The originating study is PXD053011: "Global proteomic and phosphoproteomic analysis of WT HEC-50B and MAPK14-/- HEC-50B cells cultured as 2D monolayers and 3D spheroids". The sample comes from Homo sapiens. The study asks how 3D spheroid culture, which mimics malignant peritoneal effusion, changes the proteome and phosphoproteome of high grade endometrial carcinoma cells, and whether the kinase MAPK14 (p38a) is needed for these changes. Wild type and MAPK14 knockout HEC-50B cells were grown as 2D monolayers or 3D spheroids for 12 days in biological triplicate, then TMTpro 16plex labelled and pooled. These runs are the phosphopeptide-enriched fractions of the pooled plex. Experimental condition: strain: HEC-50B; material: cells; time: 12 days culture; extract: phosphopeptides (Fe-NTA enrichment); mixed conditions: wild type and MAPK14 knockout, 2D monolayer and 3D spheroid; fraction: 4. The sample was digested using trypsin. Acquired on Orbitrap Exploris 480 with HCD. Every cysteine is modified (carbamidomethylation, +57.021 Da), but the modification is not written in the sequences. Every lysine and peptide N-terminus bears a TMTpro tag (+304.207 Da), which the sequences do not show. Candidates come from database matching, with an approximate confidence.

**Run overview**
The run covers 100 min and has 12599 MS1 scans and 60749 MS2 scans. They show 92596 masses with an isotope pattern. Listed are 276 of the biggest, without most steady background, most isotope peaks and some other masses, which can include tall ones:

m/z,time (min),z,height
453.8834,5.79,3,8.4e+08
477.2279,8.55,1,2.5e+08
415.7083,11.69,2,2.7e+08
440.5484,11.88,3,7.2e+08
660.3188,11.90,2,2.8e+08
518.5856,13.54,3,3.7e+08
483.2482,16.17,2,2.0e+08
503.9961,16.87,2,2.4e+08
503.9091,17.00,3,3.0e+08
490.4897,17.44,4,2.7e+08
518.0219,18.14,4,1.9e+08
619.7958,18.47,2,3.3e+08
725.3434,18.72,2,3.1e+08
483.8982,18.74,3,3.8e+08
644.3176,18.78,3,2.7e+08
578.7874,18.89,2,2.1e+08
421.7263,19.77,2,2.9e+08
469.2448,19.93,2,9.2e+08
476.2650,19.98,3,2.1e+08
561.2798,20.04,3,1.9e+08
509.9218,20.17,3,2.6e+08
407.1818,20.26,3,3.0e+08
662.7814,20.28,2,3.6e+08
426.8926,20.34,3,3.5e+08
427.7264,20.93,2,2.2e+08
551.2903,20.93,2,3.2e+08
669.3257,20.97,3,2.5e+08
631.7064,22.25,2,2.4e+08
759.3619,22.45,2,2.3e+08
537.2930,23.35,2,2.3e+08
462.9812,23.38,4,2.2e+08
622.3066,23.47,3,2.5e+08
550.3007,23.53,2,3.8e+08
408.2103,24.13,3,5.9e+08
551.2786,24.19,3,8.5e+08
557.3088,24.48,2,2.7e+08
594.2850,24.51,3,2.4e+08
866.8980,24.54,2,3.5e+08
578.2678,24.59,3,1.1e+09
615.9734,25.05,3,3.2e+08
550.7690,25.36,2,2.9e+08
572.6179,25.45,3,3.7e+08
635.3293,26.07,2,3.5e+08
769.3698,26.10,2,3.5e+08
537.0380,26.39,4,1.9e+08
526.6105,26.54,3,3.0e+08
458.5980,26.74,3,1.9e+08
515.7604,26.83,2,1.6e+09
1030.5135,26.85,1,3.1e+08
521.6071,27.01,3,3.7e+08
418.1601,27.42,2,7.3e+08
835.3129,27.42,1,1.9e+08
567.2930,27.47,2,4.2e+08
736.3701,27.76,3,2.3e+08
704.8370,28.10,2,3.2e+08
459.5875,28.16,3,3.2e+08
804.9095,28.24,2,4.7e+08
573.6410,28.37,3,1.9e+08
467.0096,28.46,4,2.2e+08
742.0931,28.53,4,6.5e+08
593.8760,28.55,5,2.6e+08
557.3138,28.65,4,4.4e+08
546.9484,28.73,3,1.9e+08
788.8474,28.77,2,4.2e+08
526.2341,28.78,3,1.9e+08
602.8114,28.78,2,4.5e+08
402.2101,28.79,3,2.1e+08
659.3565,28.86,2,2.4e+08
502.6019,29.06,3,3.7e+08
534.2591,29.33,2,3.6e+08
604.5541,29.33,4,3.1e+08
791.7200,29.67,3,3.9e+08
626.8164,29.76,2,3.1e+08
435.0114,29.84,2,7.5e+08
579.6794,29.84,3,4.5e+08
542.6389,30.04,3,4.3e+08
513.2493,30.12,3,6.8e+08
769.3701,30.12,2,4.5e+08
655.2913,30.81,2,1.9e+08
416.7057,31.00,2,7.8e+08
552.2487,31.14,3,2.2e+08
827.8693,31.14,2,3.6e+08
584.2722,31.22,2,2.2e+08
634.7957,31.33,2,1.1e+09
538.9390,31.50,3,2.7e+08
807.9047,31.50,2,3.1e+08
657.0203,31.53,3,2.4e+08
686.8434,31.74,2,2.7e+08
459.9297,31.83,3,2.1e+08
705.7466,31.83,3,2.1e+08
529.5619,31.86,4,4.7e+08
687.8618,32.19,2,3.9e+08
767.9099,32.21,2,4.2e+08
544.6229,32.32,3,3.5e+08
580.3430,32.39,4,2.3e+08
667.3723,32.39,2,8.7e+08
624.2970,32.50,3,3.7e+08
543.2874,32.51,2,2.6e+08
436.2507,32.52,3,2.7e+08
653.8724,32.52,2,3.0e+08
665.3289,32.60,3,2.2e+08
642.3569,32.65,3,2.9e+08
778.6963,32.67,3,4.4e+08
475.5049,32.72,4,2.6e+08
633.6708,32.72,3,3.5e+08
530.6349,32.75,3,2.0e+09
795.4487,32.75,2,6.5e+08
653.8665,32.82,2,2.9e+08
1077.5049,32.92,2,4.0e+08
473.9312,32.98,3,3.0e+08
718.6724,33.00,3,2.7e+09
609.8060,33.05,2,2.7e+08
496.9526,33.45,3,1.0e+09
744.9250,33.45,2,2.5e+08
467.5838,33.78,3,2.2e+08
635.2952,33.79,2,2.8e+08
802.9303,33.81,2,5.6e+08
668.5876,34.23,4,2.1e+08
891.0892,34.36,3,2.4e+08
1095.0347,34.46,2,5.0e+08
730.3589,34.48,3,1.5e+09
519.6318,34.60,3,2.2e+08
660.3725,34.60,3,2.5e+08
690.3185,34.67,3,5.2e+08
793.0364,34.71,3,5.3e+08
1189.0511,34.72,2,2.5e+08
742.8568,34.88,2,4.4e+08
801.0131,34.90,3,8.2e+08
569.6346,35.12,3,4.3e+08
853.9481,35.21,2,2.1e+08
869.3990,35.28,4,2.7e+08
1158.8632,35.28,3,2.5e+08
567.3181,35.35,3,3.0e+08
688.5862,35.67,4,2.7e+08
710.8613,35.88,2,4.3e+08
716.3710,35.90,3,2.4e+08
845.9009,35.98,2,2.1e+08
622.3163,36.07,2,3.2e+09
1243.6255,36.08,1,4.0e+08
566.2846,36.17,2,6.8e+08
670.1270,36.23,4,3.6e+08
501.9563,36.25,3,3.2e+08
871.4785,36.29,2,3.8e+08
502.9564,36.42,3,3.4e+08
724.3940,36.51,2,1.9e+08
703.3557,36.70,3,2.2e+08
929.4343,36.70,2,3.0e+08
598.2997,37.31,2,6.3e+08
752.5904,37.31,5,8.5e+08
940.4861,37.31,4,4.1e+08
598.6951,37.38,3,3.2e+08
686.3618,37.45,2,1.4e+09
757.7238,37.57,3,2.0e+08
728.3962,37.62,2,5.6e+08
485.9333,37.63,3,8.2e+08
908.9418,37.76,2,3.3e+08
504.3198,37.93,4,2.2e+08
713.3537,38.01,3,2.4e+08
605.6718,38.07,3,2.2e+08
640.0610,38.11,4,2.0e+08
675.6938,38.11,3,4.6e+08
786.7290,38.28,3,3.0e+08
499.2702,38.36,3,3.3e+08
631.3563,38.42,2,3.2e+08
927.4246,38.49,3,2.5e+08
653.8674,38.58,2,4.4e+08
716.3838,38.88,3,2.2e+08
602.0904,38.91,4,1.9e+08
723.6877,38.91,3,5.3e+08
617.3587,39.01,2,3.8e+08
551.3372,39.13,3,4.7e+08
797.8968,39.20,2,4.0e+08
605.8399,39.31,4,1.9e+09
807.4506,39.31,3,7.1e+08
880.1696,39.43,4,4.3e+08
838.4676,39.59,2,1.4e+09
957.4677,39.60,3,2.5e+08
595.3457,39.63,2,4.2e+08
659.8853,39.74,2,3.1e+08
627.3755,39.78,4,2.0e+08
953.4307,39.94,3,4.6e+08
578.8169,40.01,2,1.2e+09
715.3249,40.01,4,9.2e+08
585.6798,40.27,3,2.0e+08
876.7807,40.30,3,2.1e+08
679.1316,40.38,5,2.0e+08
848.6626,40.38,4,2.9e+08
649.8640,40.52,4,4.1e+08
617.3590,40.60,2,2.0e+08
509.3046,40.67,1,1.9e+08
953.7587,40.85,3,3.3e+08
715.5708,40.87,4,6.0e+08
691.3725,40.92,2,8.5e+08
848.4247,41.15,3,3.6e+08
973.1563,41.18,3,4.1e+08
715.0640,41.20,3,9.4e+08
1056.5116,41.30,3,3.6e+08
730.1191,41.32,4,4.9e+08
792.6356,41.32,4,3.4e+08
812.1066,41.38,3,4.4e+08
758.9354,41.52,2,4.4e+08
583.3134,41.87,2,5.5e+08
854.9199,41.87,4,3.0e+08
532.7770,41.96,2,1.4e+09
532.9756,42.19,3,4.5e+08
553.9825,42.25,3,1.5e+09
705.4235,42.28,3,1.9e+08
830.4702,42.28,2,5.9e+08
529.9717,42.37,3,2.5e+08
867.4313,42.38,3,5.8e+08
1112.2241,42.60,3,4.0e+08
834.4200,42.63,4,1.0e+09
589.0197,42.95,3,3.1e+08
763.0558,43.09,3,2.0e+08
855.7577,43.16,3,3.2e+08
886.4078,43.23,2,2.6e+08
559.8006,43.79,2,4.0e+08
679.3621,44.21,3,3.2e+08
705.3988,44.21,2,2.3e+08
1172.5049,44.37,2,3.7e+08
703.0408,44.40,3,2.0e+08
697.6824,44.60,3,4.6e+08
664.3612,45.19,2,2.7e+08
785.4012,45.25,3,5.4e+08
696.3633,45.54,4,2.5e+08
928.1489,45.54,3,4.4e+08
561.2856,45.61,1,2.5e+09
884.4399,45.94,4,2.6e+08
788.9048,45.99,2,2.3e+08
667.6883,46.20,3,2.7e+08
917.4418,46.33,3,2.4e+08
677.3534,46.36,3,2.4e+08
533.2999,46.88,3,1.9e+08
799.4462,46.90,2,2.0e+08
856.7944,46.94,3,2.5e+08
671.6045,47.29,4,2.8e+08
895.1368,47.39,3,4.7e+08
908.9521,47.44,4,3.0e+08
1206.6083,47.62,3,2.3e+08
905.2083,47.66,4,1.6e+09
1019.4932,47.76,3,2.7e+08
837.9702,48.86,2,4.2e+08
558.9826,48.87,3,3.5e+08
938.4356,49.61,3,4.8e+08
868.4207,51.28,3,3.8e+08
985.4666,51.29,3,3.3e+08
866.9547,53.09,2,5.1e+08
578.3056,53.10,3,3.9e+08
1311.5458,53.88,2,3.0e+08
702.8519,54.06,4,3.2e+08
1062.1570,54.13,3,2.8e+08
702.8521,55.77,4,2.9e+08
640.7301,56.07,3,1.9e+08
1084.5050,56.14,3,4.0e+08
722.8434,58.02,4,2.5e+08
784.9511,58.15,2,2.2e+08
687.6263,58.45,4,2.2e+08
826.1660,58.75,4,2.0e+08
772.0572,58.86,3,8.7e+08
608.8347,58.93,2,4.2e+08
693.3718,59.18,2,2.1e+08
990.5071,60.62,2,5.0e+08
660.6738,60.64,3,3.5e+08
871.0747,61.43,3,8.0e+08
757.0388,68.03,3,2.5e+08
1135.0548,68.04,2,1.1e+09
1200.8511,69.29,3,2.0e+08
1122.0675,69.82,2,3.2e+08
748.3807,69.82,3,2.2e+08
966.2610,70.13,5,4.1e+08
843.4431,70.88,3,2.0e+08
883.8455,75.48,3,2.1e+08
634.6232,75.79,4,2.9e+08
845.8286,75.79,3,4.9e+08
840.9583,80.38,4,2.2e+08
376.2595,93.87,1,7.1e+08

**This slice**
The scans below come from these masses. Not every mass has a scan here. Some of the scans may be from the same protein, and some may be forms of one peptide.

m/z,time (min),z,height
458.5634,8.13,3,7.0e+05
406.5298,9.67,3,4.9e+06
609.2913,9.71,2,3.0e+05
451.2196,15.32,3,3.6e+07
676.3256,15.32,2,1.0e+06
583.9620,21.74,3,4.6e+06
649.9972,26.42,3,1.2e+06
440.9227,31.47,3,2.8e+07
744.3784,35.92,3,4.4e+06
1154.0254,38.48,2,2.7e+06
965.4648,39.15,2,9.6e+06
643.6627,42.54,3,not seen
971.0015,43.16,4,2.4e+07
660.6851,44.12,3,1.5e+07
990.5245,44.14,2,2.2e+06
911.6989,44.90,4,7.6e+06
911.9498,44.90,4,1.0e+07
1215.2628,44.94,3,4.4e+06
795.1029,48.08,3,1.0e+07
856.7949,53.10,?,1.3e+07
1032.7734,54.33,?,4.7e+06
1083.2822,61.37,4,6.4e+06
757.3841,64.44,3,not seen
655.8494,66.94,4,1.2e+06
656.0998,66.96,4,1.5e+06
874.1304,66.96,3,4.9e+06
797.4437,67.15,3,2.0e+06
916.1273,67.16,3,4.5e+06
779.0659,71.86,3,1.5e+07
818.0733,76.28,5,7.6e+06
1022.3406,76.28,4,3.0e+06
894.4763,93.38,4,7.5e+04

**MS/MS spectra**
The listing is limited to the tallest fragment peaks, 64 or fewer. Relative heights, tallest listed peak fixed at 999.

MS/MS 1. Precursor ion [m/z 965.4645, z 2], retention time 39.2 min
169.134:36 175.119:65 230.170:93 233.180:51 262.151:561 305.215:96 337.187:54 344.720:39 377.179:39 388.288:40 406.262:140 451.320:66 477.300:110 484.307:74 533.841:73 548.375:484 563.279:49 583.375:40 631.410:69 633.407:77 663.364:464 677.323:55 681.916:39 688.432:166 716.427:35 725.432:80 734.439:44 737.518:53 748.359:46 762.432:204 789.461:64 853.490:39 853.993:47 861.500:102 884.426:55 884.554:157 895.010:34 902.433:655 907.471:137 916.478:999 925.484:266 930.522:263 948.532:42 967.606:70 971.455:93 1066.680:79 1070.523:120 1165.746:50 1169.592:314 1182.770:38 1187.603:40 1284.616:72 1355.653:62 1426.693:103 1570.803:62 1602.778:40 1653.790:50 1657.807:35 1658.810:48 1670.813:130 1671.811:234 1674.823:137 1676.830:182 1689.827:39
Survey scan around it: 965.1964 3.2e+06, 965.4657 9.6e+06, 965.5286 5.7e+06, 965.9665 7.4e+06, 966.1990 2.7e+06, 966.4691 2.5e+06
Interpreted peaks:
y1	175.119
y2	262.151
cleaved tag	305.215
y3	377.179
b1	406.262
b2	477.300
y5	563.279
b4	663.364
y6	677.323
a5	734.439
y7	748.359
b5	762.432
b6	861.500
y9-H2O	884.426
y9	902.433
precursor-H3PO4^2	916.478
b7-H3PO4	930.522
y10-H3PO4	971.455
y11-H3PO4	1070.523
y12-H3PO4	1169.592
y13-H3PO4	1284.616
y14-H3PO4	1355.653
y15-H3PO4	1426.693
b14-H3PO4	1570.803
Peptide call: TAADVVS[Phospho]PGANSVDSR
Conf.: 99%

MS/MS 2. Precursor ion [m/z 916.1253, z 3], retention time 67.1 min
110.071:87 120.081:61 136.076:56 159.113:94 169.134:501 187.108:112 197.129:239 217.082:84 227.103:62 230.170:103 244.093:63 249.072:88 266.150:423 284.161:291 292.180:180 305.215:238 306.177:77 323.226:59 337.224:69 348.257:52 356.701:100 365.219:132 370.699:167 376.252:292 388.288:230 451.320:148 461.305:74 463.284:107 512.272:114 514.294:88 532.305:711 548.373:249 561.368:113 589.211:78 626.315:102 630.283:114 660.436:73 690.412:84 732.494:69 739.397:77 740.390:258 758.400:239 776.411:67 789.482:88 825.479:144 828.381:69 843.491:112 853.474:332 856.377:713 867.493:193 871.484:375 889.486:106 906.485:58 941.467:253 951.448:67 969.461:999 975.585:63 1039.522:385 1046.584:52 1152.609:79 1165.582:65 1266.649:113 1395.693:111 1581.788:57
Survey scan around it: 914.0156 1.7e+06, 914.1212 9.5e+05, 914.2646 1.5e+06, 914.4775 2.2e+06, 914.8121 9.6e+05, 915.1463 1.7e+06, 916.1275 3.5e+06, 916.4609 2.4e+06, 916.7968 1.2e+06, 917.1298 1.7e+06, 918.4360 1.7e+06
Interpreted peaks:
int VS-CO	159.113
int PV-CO	169.134
int VS	187.108
int PV	197.129
int TD	217.082
int PE	227.103
int EN	244.093
y2	249.072
int PVS-H2O	266.150
int PVS	284.161
cleaved tag	305.215
a1	348.257
b1	376.252
b2	463.284
int PVSVE	512.272
b3-H3PO4	532.305
int KQ	561.368
y5-H2O	589.211
int PVSVEN	626.315
b3	630.283
int NIK	660.436
int KQE	690.412
b5-H3PO4	758.400
int ENIK	789.482
a5	828.381
b5	856.377
b6-H3PO4	871.484
a6	941.467
b6-H2O	951.448
b6	969.461
y6	1039.522
y7	1152.609
b8	1165.582
y8	1266.649
y9	1395.693
y11	1581.788
Peptide call: ASS[Phospho]PELPVSVENIKQETDD
Conf.: 98%

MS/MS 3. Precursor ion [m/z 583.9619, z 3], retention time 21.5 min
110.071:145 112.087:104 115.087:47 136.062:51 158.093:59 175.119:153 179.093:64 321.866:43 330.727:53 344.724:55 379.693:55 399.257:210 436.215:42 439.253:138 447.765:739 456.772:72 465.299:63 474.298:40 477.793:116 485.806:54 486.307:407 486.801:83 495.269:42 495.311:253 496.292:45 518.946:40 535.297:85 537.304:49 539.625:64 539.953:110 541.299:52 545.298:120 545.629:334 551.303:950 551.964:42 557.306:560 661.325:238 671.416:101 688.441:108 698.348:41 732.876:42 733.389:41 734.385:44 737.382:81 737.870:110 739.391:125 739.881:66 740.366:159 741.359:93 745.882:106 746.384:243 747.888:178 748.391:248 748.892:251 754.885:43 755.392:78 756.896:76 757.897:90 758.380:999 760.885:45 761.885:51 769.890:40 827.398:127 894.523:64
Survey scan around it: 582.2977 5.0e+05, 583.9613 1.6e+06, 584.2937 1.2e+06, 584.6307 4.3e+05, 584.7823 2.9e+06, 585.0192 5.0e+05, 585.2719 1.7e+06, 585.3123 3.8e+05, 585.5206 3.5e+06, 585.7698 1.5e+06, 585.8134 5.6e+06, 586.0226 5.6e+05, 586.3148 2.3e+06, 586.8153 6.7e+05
Interpreted peaks:
immonium H	110.071
immonium R-NH3	112.087
y1-NH3	158.093
y1	175.119
b3^2	344.724
y7^2	379.693
y4	436.215
b5-H3PO4^2	447.765
b6-H3PO4^2	496.292
precursor-H3PO4^3	551.303
y6	661.325
b3-NH3	671.416
b3	688.441
b11-H3PO4^2	739.391
y7-H2O	740.366
y7-NH3	741.359
y7	758.380
y8-H3PO4	827.398
b5-H3PO4	894.523
Peptide call: RLNHS[Phospho]PPQSSSR
Conf.: 99%

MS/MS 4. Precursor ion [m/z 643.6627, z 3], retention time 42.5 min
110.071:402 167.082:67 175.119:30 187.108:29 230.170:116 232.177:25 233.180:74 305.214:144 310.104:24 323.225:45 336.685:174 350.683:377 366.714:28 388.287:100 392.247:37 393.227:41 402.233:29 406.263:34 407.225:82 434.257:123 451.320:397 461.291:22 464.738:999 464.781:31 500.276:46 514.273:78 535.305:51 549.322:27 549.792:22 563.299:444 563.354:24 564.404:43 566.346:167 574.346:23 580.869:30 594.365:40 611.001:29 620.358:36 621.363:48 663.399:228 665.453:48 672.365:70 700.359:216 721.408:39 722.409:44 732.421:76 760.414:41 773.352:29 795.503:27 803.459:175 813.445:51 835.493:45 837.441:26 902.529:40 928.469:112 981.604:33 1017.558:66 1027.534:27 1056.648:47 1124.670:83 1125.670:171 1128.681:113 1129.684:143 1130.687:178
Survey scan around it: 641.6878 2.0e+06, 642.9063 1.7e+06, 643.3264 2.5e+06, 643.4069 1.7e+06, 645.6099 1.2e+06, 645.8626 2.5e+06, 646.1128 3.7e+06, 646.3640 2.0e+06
Interpreted peaks:
immonium H	110.071
cleaved tag	305.214
b3^2	350.683
y4-H3PO4^2	366.714
y5-H3PO4^2	402.233
a1	406.263
b4^2	407.225
b1	434.257
y1	451.320
b5^2	464.738
b6^2	514.273
a2	535.305
y2-NH3	549.322
b7^2	549.792
b2	563.299
y2	566.346
y3	663.399
a3	672.365
b3	700.359
y4-H3PO4	732.421
y5-H3PO4	803.459
b4	813.445
y6-H3PO4	902.529
b5	928.469
y7-H3PO4	1017.558
b6	1027.534
Peptide call: EEHLDVAS[Phospho]PDK isolated at M+1
Conf.: 99%

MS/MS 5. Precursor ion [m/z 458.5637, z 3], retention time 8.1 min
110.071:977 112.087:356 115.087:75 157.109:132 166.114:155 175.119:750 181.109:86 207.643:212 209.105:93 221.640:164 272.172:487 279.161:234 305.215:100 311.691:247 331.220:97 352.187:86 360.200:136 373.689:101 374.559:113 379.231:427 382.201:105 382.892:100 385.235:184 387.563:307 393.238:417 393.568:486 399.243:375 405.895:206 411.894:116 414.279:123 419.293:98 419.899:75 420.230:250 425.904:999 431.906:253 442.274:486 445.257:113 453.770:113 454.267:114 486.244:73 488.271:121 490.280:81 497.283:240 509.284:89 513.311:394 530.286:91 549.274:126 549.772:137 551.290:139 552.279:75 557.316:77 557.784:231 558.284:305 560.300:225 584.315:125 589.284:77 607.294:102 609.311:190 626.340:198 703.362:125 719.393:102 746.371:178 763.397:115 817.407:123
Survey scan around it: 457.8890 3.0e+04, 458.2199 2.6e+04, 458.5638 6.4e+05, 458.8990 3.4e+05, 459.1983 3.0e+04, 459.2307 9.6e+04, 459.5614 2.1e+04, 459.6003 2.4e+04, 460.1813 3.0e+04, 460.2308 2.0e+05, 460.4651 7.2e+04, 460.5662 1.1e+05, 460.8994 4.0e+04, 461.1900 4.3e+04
Interpreted peaks:
immonium H	110.071
immonium R-NH3	112.087
y1-H2O	157.109
y2^2	166.114
y1	175.119
b1^2	221.640
y4^2	279.161
cleaved tag	305.215
y2	331.220
b4-H3PO4^2	360.200
y6-H3PO4^2	382.201
a1	414.279
precursor-H3PO4^3	425.904
b1	442.274
b2	513.311
y4	557.316
y5-H3PO4	626.340
b4-H3PO4	719.393
y6-H3PO4	763.397
Peptide call: HAHS[Phospho]PERR
Conf.: 99%

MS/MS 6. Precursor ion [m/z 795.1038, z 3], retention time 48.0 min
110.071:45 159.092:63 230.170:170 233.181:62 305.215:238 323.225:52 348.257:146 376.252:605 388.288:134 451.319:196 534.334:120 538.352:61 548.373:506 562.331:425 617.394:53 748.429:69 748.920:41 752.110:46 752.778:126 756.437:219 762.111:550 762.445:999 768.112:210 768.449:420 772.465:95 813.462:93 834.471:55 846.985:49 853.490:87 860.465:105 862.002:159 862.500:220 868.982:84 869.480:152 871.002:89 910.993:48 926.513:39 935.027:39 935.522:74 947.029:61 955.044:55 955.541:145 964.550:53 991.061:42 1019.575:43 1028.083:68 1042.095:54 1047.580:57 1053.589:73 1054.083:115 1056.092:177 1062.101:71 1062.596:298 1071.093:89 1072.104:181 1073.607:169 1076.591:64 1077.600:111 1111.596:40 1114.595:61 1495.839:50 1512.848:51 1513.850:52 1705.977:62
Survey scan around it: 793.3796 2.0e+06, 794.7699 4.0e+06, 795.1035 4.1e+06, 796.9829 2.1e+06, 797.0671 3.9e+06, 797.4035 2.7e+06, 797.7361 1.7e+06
Interpreted peaks:
immonium W	159.092
cleaved tag	305.215
a1	348.257
b1	376.252
y1	451.319
a2	534.334
y2	548.373
b2	562.331
y3-H3PO4	617.394
precursor-H3PO4^3	762.111
precursor-H3PO4^3 isotope	762.445
b4	772.465
b12^2	834.471
y13-H3PO4^2	862.002
y13-H3PO4^2 isotope	862.500
b13-H3PO4^2	868.982
b13-H3PO4^2 isotope	869.480
y13^2	910.993
y14-H3PO4^2	955.044
y14-H3PO4^2 isotope	955.541
y11-H3PO4	1512.848
y11-H3PO4 isotope	1513.850
Peptide call: AWPLPSSSRPQRS[Phospho]PK isolated at M+1
Conf.: 95%

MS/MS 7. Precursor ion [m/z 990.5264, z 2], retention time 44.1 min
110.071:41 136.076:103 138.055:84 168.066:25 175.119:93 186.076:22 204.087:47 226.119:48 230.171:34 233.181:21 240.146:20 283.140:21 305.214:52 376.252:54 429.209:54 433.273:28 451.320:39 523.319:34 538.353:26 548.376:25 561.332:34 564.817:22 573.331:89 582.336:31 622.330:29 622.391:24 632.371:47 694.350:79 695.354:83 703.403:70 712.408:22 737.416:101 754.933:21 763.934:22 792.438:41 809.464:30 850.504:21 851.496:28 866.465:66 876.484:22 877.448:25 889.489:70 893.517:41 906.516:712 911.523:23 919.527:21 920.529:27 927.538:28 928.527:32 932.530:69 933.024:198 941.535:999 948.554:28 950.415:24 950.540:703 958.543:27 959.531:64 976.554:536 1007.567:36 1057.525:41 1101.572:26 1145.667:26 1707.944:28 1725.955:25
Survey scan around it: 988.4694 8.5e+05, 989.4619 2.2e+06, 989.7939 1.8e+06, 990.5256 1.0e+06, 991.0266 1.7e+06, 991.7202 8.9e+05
Interpreted peaks:
y1	175.119
cleaved tag	305.214
b1	376.252
b2	523.319
y11-H3PO4^2	573.331
b3	622.391
y7	712.408
b4	737.416
b12-H3PO4^2	754.933
y8-NH3	792.438
y8	809.464
b5-NH3	876.484
y9-NH3	889.489
b5	893.517
y9	906.516
precursor-H3PO4^2	941.535
b6-H3PO4	976.554
b14-H3PO4	1707.944
Peptide call: AFVDRT[Phospho]PPPAAVAQR
Conf.: 99%

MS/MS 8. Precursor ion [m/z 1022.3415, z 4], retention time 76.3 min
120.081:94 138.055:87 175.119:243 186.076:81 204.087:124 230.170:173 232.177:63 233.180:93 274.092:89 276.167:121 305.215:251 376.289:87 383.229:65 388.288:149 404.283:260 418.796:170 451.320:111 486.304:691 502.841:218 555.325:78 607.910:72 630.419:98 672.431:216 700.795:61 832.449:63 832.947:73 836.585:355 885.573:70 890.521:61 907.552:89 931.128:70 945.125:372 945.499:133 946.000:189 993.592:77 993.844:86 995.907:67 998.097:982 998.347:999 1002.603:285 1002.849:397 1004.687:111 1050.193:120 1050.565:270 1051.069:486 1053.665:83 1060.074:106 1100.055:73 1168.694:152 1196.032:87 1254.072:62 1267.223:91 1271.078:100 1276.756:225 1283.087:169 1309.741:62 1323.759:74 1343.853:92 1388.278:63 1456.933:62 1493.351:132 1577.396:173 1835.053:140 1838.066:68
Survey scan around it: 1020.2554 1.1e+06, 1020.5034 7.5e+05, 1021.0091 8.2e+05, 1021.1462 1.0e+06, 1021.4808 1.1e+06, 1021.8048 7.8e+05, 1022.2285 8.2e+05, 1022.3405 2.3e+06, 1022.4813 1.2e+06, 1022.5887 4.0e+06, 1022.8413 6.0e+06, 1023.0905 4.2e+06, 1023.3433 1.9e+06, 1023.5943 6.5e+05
Interpreted peaks:
y1	175.119
y2	276.167
cleaved tag	305.215
a1	376.289
b1	404.283
b2^2	418.796
y4	486.304
b4^2	502.841
y5-H3PO4	555.325
b6^2	607.910
b9^3	630.419
b7^2	672.431
y14-H3PO4^2	832.449
y14-H3PO4^2 isotope	832.947
b2	836.585
int PLEIK	885.573
y8-H3PO4	907.552
b9^2	945.125
y16-H3PO4^2	945.499
y16-H3PO4^2 isotope	946.000
b11^2	1050.193
y18-H3PO4^2	1050.565
y18-H3PO4^2 isotope	1051.069
b7	1343.853
b8	1456.933
Peptide call: VKPAPLEIKPLPEWEELQAPVRS[Phospho]PITR
Conf.: 99%

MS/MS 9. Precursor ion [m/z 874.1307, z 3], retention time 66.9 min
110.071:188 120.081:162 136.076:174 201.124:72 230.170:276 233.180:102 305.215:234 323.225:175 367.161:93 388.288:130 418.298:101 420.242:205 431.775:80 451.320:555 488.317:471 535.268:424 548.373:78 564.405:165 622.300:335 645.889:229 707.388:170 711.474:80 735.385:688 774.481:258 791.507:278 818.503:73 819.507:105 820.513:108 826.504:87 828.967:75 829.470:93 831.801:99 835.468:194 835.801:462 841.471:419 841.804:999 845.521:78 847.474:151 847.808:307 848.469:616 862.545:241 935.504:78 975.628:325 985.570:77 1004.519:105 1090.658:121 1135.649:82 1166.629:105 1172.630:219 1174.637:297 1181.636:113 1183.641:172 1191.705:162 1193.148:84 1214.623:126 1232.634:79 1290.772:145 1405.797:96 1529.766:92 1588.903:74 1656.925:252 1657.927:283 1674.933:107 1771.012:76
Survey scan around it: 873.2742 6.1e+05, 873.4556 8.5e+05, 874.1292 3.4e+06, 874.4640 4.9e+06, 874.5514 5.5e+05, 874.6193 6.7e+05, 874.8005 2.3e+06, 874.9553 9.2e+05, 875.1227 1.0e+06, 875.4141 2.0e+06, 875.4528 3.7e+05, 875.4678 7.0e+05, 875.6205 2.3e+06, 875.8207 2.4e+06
Interpreted peaks:
int SI	201.124
cleaved tag	305.215
b1	420.242
y5^2	431.775
y1	451.320
y6^2	488.317
b2	535.268
b3	622.300
y9^2	645.889
a4	707.388
b4	735.385
y4-NH3	774.481
y4	791.507
precursor-H3PO4^3	841.471
precursor-H3PO4^3 isotope	841.804
y5-NH3	845.521
b5	848.469
y5	862.545
b6	935.504
y6	975.628
b7-H3PO4	1004.519
y7	1090.658
y8	1191.705
b9-H3PO4	1232.634
y9	1290.772
y10	1405.797
y13-H3PO4	1674.933
Peptide call: DDSIISS[Phospho]LDVTDIAPSRK
Conf.: 95%

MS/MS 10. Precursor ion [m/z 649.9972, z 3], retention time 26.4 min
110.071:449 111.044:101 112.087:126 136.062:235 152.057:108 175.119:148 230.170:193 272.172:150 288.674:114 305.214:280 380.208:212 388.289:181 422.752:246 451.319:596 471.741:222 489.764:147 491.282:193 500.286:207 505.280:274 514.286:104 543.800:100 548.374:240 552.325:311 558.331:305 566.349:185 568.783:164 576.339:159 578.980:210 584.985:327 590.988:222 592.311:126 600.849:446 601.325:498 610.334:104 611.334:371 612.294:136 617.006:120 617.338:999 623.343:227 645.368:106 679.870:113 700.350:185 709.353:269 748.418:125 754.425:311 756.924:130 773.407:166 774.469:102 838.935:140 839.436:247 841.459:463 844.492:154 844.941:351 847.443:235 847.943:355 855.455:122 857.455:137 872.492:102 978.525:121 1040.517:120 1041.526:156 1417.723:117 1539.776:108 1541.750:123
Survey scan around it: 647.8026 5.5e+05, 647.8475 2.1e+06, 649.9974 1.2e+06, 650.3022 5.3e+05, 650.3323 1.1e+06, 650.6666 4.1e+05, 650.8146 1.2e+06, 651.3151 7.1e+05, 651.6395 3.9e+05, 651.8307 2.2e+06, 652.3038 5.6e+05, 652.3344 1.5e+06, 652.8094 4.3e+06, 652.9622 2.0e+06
Interpreted peaks:
immonium H	110.071
immonium R-NH3	112.087
b2^2	288.674
cleaved tag	305.214
b4-H3PO4^2	380.208
y1	451.319
y6^2	489.764
b6-H3PO4^2	505.280
b2-H2O	558.331
y2	566.349
b2	576.339
b8-H3PO4^2	592.311
precursor-H3PO4^3	617.338
b3-H3PO4	645.368
b10-H3PO4^2	700.350
y4	754.425
y5	841.459
b5-H3PO4	872.492
y6	978.525
Peptide call: RDS[Phospho]NLHSSTDK
Conf.: 99%

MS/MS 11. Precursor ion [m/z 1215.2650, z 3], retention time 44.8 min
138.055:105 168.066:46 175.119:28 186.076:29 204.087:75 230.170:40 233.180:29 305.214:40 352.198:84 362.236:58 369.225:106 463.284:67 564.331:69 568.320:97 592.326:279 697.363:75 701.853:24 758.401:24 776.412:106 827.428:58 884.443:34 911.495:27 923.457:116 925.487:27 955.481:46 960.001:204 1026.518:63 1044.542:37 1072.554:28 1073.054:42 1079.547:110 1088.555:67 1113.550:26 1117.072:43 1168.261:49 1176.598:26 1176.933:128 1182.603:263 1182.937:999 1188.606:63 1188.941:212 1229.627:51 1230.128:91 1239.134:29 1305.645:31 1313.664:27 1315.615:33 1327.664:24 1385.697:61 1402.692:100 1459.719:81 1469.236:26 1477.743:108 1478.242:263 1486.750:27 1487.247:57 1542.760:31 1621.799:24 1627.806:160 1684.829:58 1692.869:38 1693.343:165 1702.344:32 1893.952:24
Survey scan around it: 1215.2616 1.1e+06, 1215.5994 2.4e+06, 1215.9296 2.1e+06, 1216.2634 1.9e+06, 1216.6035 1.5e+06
Interpreted peaks:
y1	175.119
cleaved tag	305.214
y3-NH3	352.198
b1	362.236
y3	369.225
b2	463.284
a3	564.331
y5	568.320
b3	592.326
y6	697.363
y13^2	701.853
b5-H2O	758.401
b5	776.412
b14^2	827.428
y8	923.457
b16^2	925.487
b17-H3PO4^2	960.001
b20-H3PO4^2	1072.554
b20-H3PO4^2 isotope	1073.054
y10	1079.547
b9	1088.555
y22-H3PO4^2	1117.072
precursor-H3PO4^3	1182.603
precursor-H3PO4^3 isotope	1182.937
y24-H3PO4^2	1229.627
y24-H3PO4^2 isotope	1230.128
y12	1305.645
b11	1313.664
y13	1402.692
y14	1459.719
y30-H3PO4^2	1477.743
y30-H3PO4^2 isotope	1478.242
y16	1627.806
Peptide call: GTEPSPGGTPQPSRPVS[Phospho]PAGPPEGVPEEAQPPR
Conf.: 99%

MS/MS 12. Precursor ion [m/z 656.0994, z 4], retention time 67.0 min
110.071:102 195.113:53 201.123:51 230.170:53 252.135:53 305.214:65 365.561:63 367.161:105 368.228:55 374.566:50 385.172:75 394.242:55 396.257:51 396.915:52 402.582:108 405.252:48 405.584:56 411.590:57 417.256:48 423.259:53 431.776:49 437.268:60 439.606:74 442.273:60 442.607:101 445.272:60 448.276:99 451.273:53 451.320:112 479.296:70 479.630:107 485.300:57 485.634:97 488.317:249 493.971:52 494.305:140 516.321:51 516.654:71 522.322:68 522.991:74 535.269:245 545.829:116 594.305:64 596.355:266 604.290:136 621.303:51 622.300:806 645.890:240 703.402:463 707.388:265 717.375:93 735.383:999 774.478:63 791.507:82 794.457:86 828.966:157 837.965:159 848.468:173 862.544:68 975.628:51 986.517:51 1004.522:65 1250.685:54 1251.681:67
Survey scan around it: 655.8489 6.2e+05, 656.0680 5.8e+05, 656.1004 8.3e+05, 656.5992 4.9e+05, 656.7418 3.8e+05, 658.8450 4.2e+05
Interpreted peaks:
int SI	201.123
cleaved tag	305.214
y4^2	396.257
y5-NH3^2	423.259
y5^2	431.776
y1	451.320
y6^2	488.317
b2	535.269
y7^2	545.829
a3	594.305
y8^2	596.355
b3-H2O	604.290
b3	622.300
y9^2	645.890
y10^2	703.402
a4	707.388
b4-H2O	717.375
b4	735.383
y4-NH3	774.478
y4	791.507
y12-H3PO4^2	794.457
y13-H3PO4^2	837.965
b5	848.468
y5	862.544
y6	975.628
b7-H3PO4	1004.522
Peptide call: DDSIISS[Phospho]LDVTDIAPSRK isolated at M+1
Conf.: 85%
Next best: DDSIIS[Phospho]SLDVTDIAPSRK isolated at M+1, 15%
Localization is not certain.

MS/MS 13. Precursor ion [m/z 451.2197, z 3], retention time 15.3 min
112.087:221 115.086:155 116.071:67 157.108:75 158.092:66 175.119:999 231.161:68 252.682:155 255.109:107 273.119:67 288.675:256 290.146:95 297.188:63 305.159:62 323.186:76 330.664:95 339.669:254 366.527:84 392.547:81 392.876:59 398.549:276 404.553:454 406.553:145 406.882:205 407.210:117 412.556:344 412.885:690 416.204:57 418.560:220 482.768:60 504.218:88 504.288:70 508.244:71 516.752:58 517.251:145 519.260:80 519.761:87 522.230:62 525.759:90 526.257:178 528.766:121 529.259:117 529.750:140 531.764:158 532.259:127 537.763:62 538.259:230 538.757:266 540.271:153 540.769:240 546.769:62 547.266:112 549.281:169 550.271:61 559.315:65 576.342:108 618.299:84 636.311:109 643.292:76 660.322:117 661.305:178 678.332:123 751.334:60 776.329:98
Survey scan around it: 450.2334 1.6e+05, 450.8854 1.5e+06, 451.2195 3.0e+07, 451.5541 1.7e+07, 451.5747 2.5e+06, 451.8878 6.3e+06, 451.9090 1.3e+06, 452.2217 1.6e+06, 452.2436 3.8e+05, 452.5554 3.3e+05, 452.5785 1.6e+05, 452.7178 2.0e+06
Interpreted peaks:
immonium R-NH3	112.087
y1-H2O	157.108
y1-NH3	158.092
y1	175.119
b1^2	231.161
y2-NH3	273.119
b2^2	288.675
y2	290.146
y4^2	305.159
b3-H3PO4^2	323.186
y5-H3PO4^2	339.669
precursor-H3PO4^3	418.560
b5-H3PO4^2	482.768
b2-NH3	559.315
b2	576.342
y5-H3PO4	678.332
Peptide call: RDS[Phospho]YRDR
Conf.: 98%

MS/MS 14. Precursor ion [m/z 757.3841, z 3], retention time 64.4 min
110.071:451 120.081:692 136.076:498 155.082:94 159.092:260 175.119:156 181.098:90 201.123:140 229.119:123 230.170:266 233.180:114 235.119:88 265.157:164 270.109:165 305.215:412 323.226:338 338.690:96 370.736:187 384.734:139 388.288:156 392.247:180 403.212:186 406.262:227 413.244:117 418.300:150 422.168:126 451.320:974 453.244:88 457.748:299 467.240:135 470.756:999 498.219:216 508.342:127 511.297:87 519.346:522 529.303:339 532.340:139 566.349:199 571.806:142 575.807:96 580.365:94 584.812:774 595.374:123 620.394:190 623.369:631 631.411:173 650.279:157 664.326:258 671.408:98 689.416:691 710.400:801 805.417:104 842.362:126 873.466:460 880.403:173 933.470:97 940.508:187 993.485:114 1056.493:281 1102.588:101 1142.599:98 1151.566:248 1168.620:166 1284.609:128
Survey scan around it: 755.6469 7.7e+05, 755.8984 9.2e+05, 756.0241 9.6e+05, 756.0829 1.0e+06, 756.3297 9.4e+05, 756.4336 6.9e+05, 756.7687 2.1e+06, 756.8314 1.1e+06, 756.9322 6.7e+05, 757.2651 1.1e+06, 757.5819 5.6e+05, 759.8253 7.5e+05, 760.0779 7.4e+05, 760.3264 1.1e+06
Interpreted peaks:
immonium Y	136.076
int PGD	270.109
cleaved tag	305.215
b1	406.262
y1	451.320
int PGDLD	498.219
b2	519.346
y2	566.349
b3	620.394
y3	623.369
b4-H3PO4	689.416
y4	710.400
y5	873.466
b7	1056.493
b8-H2O	1151.566
b9	1284.609
Peptide call: TLTS[Phospho]PGDLDIYSGDK
Conf.: 99%

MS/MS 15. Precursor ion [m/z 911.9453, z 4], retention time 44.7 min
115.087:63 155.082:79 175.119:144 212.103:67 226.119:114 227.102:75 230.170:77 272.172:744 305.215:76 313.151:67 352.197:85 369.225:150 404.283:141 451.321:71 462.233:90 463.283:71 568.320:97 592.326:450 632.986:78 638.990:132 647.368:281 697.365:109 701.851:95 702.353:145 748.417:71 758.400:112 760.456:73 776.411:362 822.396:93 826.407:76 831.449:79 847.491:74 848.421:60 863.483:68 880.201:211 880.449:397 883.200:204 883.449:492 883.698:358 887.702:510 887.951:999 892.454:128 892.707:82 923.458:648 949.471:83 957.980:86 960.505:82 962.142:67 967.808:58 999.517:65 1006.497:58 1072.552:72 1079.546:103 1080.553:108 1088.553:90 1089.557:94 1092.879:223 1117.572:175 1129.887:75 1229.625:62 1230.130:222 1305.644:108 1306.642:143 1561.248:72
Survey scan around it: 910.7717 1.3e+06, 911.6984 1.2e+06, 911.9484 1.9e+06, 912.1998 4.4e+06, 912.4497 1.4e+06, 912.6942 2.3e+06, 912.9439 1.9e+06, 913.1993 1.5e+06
Interpreted peaks:
y1	175.119
int PGG	212.103
int PAG	226.119
y2	272.172
cleaved tag	305.215
int QPS	313.151
y3-NH3	352.197
y3	369.225
y8^2	462.233
b2	463.283
y5	568.320
b3	592.326
y6	697.365
y13^2	701.851
y13^2 isotope	702.353
a5	748.417
b5-H2O	758.400
b5	776.411
y7	826.407
y8	923.458
b20-H3PO4^2	1072.552
y10	1079.546
y10 isotope	1080.553
b9	1088.553
b9 isotope	1089.557
y24-H3PO4^2	1229.625
y24-H3PO4^2 isotope	1230.130
y12	1305.644
y12 isotope	1306.642
Peptide call: GTEPSPGGTPQPSRPVS[Phospho]PAGPPEGVPEEAQPPR isolated at M+1
Conf.: 65%
Next best: GTEPSPGGTPQPS[Phospho]RPVSPAGPPEGVPEEAQPPR isolated at M+1, 15%; GTEPSPGGTPQ[Deamidated]PS[Phospho]RPVSPAGPPEGVPEEAQPPR, 5%

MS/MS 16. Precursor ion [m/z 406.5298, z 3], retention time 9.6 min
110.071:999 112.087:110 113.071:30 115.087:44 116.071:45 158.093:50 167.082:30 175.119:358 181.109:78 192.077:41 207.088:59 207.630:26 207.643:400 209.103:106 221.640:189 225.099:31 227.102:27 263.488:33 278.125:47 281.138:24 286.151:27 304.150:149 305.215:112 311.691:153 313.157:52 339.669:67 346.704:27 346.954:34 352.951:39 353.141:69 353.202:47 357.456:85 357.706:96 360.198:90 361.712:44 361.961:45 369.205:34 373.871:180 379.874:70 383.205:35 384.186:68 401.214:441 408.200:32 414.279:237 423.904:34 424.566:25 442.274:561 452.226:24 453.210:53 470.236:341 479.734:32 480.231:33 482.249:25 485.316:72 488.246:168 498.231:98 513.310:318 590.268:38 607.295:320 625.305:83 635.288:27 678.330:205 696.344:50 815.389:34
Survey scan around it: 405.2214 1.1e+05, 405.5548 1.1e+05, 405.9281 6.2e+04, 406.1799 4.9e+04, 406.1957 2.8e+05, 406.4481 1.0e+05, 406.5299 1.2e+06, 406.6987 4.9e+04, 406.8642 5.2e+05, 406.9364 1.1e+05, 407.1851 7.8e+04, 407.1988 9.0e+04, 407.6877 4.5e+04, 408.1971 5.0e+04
Compared with scan 5, this peptide measures about 156.10 Da lighter. The peaks in common include scan 5's b1, b1^2, b2 and y1. Shifted by that mass: that scan's y4 to 401.214 (y3 here).
Interpreted peaks:
immonium H	110.071
immonium R-NH3	112.087
y1-NH3	158.093
y1	175.119
int AH-CO	181.109
int AH	209.103
b1^2	221.640
int PE	227.102
y2-H2O	286.151
y5-H3PO4^2	304.150
cleaved tag	305.215
y6-H3PO4^2	339.669
y5^2	353.141
b4-H3PO4^2	360.198
precursor-H3PO4^3	373.871
y3-H2O	383.205
y3-NH3	384.186
y3	401.214
a1	414.279
b1	442.274
y4-H3PO4	470.236
a2	485.316
b2	513.310
y5-H3PO4	607.295
y6-H3PO4	678.330
Peptide call: HAHS[Phospho]PER
Conf.: 99%

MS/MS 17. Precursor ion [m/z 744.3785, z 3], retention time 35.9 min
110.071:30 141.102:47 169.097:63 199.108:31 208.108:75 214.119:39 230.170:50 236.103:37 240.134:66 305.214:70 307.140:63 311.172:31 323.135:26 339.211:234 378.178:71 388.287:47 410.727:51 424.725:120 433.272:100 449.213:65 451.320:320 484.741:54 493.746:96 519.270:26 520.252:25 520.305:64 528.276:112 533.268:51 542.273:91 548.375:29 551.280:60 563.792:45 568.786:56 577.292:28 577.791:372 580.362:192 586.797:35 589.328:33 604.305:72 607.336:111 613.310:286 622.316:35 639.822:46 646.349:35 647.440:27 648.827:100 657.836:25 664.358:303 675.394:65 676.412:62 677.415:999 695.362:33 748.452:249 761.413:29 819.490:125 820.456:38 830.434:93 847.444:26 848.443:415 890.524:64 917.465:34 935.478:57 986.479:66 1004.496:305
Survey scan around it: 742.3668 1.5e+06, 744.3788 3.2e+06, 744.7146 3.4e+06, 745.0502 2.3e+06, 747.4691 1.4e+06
Interpreted peaks:
int PA-CO	141.102
int PA	169.097
int AAA	214.119
int PAA	240.134
cleaved tag	305.214
int PAAA	311.172
y3^2	339.211
b1	433.272
y1	451.320
b2	520.305
y2	580.362
b3-H2O	589.328
b3	607.336
y10-H2O^2	639.822
b4-H2O	646.349
y10^2	648.827
b4	664.358
y3	677.415
y4	748.452
b5	761.413
y5	819.490
b6-H2O	830.434
b6	848.443
y6	890.524
b7-H2O	917.465
b7	935.478
b8-H3PO4	1004.496
Peptide call: QSSGPSSS[Phospho]PAAAAAPEK
Conf.: 99%

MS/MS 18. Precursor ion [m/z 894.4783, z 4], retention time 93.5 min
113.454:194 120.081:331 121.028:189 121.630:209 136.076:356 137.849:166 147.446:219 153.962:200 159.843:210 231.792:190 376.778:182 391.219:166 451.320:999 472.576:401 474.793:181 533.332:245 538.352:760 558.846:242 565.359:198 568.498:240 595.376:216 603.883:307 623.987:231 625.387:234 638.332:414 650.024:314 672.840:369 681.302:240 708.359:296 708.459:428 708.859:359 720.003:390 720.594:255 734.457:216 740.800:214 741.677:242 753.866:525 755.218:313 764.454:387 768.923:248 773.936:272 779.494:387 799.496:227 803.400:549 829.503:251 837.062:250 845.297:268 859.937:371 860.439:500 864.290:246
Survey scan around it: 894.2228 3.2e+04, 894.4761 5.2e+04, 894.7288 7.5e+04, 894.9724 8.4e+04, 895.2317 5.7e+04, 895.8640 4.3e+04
Interpreted peaks: no assignments
Peptide call: none found

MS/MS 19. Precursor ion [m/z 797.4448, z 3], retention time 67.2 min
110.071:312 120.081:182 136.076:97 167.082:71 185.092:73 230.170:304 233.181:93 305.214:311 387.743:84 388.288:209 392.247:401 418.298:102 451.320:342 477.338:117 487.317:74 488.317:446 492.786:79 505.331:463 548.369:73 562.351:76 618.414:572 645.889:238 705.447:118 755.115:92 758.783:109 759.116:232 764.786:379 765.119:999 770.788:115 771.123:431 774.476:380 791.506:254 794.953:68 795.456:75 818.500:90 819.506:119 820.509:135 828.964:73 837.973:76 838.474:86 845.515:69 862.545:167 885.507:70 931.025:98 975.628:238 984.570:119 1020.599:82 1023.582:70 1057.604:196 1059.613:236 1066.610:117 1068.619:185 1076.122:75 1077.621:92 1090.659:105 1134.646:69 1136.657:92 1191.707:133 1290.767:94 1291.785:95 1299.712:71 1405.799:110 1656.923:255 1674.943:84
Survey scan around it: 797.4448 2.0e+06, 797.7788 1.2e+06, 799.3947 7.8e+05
Against scan 9, this peptide measures about 230.06 Da lighter. Shared peaks include that scan's y5, y6, y6^2, y7, y8, y9, y9^2 and y10. Shifted by that mass: scan 9's b3 to 392.247 (b1 here), b4 to 505.331 (b2 here), b5 to 618.414 (b3 here), b6 to 705.447 (b4 here).
Interpreted peaks:
int PS-H2O	167.082
int PS	185.092
cleaved tag	305.214
y4-NH3^2	387.743
b1	392.247
y1	451.320
a2	477.338
b2-H2O	487.317
y6^2	488.317
b2	505.331
b3	618.414
y9^2	645.889
b4	705.447
precursor-H3PO4^3	764.786
precursor-H3PO4^3 isotope	765.119
y4	791.506
y13-H3PO4^2	837.973
y13-H3PO4^2 isotope	838.474
y5-NH3	845.515
y5	862.545
y6	975.628
y7	1090.659
y8	1191.707
y9	1290.767
y10	1405.799
y13-H3PO4	1674.943
Peptide call: SIISS[Phospho]LDVTDIAPSRK
Conf.: 95%

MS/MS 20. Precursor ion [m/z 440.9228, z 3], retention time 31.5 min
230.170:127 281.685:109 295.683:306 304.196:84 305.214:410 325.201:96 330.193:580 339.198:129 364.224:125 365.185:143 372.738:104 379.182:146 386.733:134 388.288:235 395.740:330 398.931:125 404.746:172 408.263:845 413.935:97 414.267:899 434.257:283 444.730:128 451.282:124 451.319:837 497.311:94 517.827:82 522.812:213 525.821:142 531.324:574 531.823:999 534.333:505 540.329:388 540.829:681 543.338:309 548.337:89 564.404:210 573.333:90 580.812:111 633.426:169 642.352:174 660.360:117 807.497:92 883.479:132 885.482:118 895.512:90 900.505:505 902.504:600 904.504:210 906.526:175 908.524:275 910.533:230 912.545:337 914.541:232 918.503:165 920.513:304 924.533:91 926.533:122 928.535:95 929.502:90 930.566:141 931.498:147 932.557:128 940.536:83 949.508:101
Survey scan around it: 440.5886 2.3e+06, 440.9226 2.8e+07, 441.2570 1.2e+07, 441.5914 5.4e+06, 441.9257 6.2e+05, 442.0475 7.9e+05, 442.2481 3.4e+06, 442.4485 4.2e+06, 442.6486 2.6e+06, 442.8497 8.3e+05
Interpreted peaks:
b2^2	295.683
cleaved tag	305.214
b3-H2O^2	330.193
b3^2	339.198
b4-H2O^2	386.733
b4^2	395.740
b1	434.257
b2-NH3	573.333
b3-NH3	660.360
Peptide call: ERSLNELR
Conf.: 40%

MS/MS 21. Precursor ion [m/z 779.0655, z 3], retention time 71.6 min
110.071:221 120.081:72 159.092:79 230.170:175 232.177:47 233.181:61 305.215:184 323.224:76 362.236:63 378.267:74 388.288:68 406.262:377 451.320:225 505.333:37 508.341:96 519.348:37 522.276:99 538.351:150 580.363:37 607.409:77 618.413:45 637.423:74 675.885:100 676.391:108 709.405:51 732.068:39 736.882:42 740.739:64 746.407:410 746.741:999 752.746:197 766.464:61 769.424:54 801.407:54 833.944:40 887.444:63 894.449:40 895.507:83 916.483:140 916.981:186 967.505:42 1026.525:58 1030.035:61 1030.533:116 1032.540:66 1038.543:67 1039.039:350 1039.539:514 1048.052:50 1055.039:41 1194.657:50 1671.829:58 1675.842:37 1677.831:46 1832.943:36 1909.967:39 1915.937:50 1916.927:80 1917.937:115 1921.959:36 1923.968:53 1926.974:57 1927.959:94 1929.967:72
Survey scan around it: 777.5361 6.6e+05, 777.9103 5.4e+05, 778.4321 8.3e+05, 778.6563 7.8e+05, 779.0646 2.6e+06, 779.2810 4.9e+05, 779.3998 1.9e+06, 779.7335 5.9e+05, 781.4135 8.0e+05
Interpreted peaks:
immonium W	159.092
cleaved tag	305.215
a1	378.267
b1	406.262
y1	451.320
b7-H3PO4^2	522.276
y2	538.351
y3	637.423
y8^2	675.885
y8^2 isotope	676.391
precursor-H3PO4^3	746.407
precursor-H3PO4^3 isotope	746.741
y4	766.464
b6-H3PO4	887.444
y5	895.507
y13-H3PO4^2	916.483
y13-H3PO4^2 isotope	916.981
y7	1194.657
Peptide call: TPS[Phospho]EADRWLEEVSK
Conf.: 99%

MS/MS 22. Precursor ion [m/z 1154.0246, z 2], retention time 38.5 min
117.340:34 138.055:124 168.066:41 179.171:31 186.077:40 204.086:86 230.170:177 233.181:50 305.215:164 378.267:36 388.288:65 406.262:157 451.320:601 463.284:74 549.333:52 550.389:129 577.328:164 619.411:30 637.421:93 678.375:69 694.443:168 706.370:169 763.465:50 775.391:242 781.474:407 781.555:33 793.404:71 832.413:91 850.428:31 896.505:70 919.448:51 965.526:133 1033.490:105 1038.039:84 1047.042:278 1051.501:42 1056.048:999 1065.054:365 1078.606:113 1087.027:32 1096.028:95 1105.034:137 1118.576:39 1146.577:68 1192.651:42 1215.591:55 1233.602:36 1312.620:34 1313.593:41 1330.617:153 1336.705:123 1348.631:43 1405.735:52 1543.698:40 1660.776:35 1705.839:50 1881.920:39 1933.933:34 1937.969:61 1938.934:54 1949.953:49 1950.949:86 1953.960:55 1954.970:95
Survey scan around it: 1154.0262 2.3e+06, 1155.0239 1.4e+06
Interpreted peaks:
cleaved tag	305.215
a1	378.267
b1	406.262
y1	451.320
b2	463.284
a3	549.333
y2	550.389
b3	577.328
y3-H2O	619.411
y3	637.421
a4	678.375
y4	694.443
b4	706.370
y5-H2O	763.465
b5-H2O	775.391
y5	781.474
b5	793.404
b6-H2O	832.413
b6	850.428
y6	896.505
b7-H3PO4	919.448
y7-H3PO4	965.526
b8-H3PO4	1033.490
y8-H3PO4	1078.606
precursor-H3PO4^2	1105.034
b9-H3PO4	1146.577
y9-H3PO4	1192.651
Peptide call: TGNESGS[Phospho]NLS[Phospho]DSGSVK
Conf.: 75%
Next best: TGNESGS[Phospho]NLSDS[Phospho]GSVK, 15%
Localization is not certain.

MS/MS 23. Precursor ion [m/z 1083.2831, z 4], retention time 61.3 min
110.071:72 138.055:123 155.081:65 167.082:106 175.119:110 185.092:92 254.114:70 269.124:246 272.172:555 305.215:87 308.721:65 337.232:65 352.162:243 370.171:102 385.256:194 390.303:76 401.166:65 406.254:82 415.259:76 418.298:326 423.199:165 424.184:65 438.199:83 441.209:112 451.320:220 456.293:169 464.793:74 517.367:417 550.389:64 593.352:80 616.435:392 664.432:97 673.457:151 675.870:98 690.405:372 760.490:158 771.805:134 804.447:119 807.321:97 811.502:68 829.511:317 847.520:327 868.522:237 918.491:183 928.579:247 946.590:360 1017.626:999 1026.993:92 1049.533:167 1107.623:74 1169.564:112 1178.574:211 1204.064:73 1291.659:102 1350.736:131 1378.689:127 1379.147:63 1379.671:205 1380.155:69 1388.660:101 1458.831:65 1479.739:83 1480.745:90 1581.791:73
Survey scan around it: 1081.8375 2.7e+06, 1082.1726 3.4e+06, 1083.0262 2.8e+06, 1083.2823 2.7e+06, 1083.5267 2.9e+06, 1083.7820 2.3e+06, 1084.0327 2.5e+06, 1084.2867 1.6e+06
Interpreted peaks:
immonium H	110.071
int PG	155.081
int PS-H2O	167.082
y1	175.119
int PS	185.092
int PGN	269.124
y2	272.172
cleaved tag	305.215
int PGNT	370.171
y3	385.256
a1	390.303
int PTSD	401.166
b1	418.298
int PGNTA	441.209
y4	456.293
b2	517.367
y5	593.352
b3	616.435
b4	673.457
y6	690.405
b5	760.490
y7	804.447
b6-H2O	829.511
b6	847.520
y8	918.491
b7-H2O	928.579
b7	946.590
b8	1017.626
y9	1049.533
y10	1178.574
y23-NH3^2	1204.064
y11	1291.659
y12	1378.689
y13	1479.739
y13 isotope	1480.745
Peptide call: IVVGSSVAPGNTAPS[Phospho]PSSPTSPTSDATTSLEMNNPHAIPR isolated at M+1
Conf.: 25%
Next best: IVVGSSVAPGNTAPSPSS[Phospho]PTSPTSDATTSLEMNNPHAIPR isolated at M+1, 20%; IVVGSSVAPGNTAPSPSSPTS[Phospho]PTSDATTSLEMNNPHAIPR isolated at M+1, 20%; IVVGSSVAPGNTAPSPSSPTSPTS[Phospho]DATTSLEMNNPHAIPR isolated at M+1, 5%
Localization is not certain.

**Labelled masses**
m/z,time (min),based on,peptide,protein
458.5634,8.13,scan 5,HAHS[Phospho]PERR,CACHD1
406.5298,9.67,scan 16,HAHS[Phospho]PER,CACHD1
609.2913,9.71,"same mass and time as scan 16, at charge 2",HAHS[Phospho]PER,CACHD1
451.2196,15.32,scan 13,RDS[Phospho]YRDR,RBM26
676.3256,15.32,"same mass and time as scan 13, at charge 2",RDS[Phospho]YRDR,RBM26
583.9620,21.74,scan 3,RLNHS[Phospho]PPQSSSR,RBM26
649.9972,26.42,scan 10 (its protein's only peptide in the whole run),RDS[Phospho]NLHSSTDK,MAP7D3 (rests on one peptide)
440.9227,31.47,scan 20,ERSLNELR (only a guess),"CLIP2, if the peptide is right"
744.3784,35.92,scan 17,QSSGPSSS[Phospho]PAAAAAPEK,CLIP2
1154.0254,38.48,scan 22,TGNESGS[Phospho]NLS[Phospho]DSGSVK (site uncertain),CLIP2
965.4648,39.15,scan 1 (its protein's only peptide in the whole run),TAADVVS[Phospho]PGANSVDSR,OTUD4 (rests on one peptide)
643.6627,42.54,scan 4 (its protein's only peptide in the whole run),EEHLDVAS[Phospho]PDK isolated at M+1,L3MBTL2 (rests on one peptide)
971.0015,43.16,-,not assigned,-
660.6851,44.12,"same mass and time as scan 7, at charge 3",AFVDRT[Phospho]PPPAAVAQR,TJAP1
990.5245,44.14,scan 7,AFVDRT[Phospho]PPPAAVAQR,TJAP1
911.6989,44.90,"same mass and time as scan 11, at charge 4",GTEPSPGGTPQPSRPVS[Phospho]PAGPPEGVPEEAQPPR,BCL7C
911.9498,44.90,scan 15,GTEPSPGGTPQPSRPVS[Phospho]PAGPPEGVPEEAQPPR isolated at M+1 (modification uncertain),BCL7C
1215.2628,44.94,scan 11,GTEPSPGGTPQPSRPVS[Phospho]PAGPPEGVPEEAQPPR,BCL7C
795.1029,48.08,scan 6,AWPLPSSSRPQRS[Phospho]PK isolated at M+1,TJAP1
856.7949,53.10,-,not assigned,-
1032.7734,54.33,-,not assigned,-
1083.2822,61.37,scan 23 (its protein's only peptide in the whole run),IVVGSSVAPGNTAPS[Phospho]PSSPTSPTSDATTSLEMNNPHAIPR isolated at M+1 (only a guess),"NUMB, if the peptide is right (rests on one peptide)"
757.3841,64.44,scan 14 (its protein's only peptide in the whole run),TLTS[Phospho]PGDLDIYSGDK,CCDC138 (rests on one peptide)
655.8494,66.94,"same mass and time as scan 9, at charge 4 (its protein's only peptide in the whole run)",DDSIISS[Phospho]LDVTDIAPSRK,XRCC4 (rests on one peptide)
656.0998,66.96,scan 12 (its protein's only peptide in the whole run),DDSIISS[Phospho]LDVTDIAPSRK isolated at M+1 (site uncertain),XRCC4 (rests on one peptide)
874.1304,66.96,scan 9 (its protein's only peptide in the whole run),DDSIISS[Phospho]LDVTDIAPSRK,XRCC4 (rests on one peptide)
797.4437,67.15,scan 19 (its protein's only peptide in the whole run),SIISS[Phospho]LDVTDIAPSRK,XRCC4 (rests on one peptide)
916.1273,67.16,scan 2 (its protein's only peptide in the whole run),ASS[Phospho]PELPVSVENIKQETDD,L3MBTL2 (rests on one peptide)
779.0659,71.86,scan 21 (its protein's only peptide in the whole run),TPS[Phospho]EADRWLEEVSK,NUMB (rests on one peptide)
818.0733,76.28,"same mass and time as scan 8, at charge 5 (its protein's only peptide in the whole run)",VKPAPLEIKPLPEWEELQAPVRS[Phospho]PITR,GAB1 (rests on one peptide)
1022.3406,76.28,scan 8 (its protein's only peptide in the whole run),VKPAPLEIKPLPEWEELQAPVRS[Phospho]PITR,GAB1 (rests on one peptide)
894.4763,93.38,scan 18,not assigned,-

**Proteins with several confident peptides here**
- Scans 2 and 4: 2 peptides of Lethal(3)malignant brain tumor-like protein 2 (L3MBTL2, Q969R5). These scans cover residues 676-705 of its 705 residues.
- Scans 3 and 13: 2 peptides of RNA-binding protein 26 (RBM26, Q5T8P6). These scans cover residues 123-134 and 162-168 of its 1007 residues.
- Scans 5 and 16: 2 peptides of VWFA and cache domain-containing protein 1 (CACHD1, Q5VU97). These scans cover residues 1175-1182 of its 1274 residues.
- Scans 6 and 7: 2 peptides of Tight junction-associated protein 1 (TJAP1, Q5JTD0). These scans cover residues 417-431 and 519-533 of its 557 residues.
- Scans 9, 12 and 19: 2 peptides of DNA repair protein XRCC4 (XRCC4, Q13426). These scans cover residues 254-271 of its 336 residues.
- Scans 17 and 22: 2 peptides of CAP-Gly domain-containing linker protein 2 (CLIP2, Q9UDT6). These scans cover residues 47-63 and 198-213 of its 1046 residues. Scan 20 may belong here too.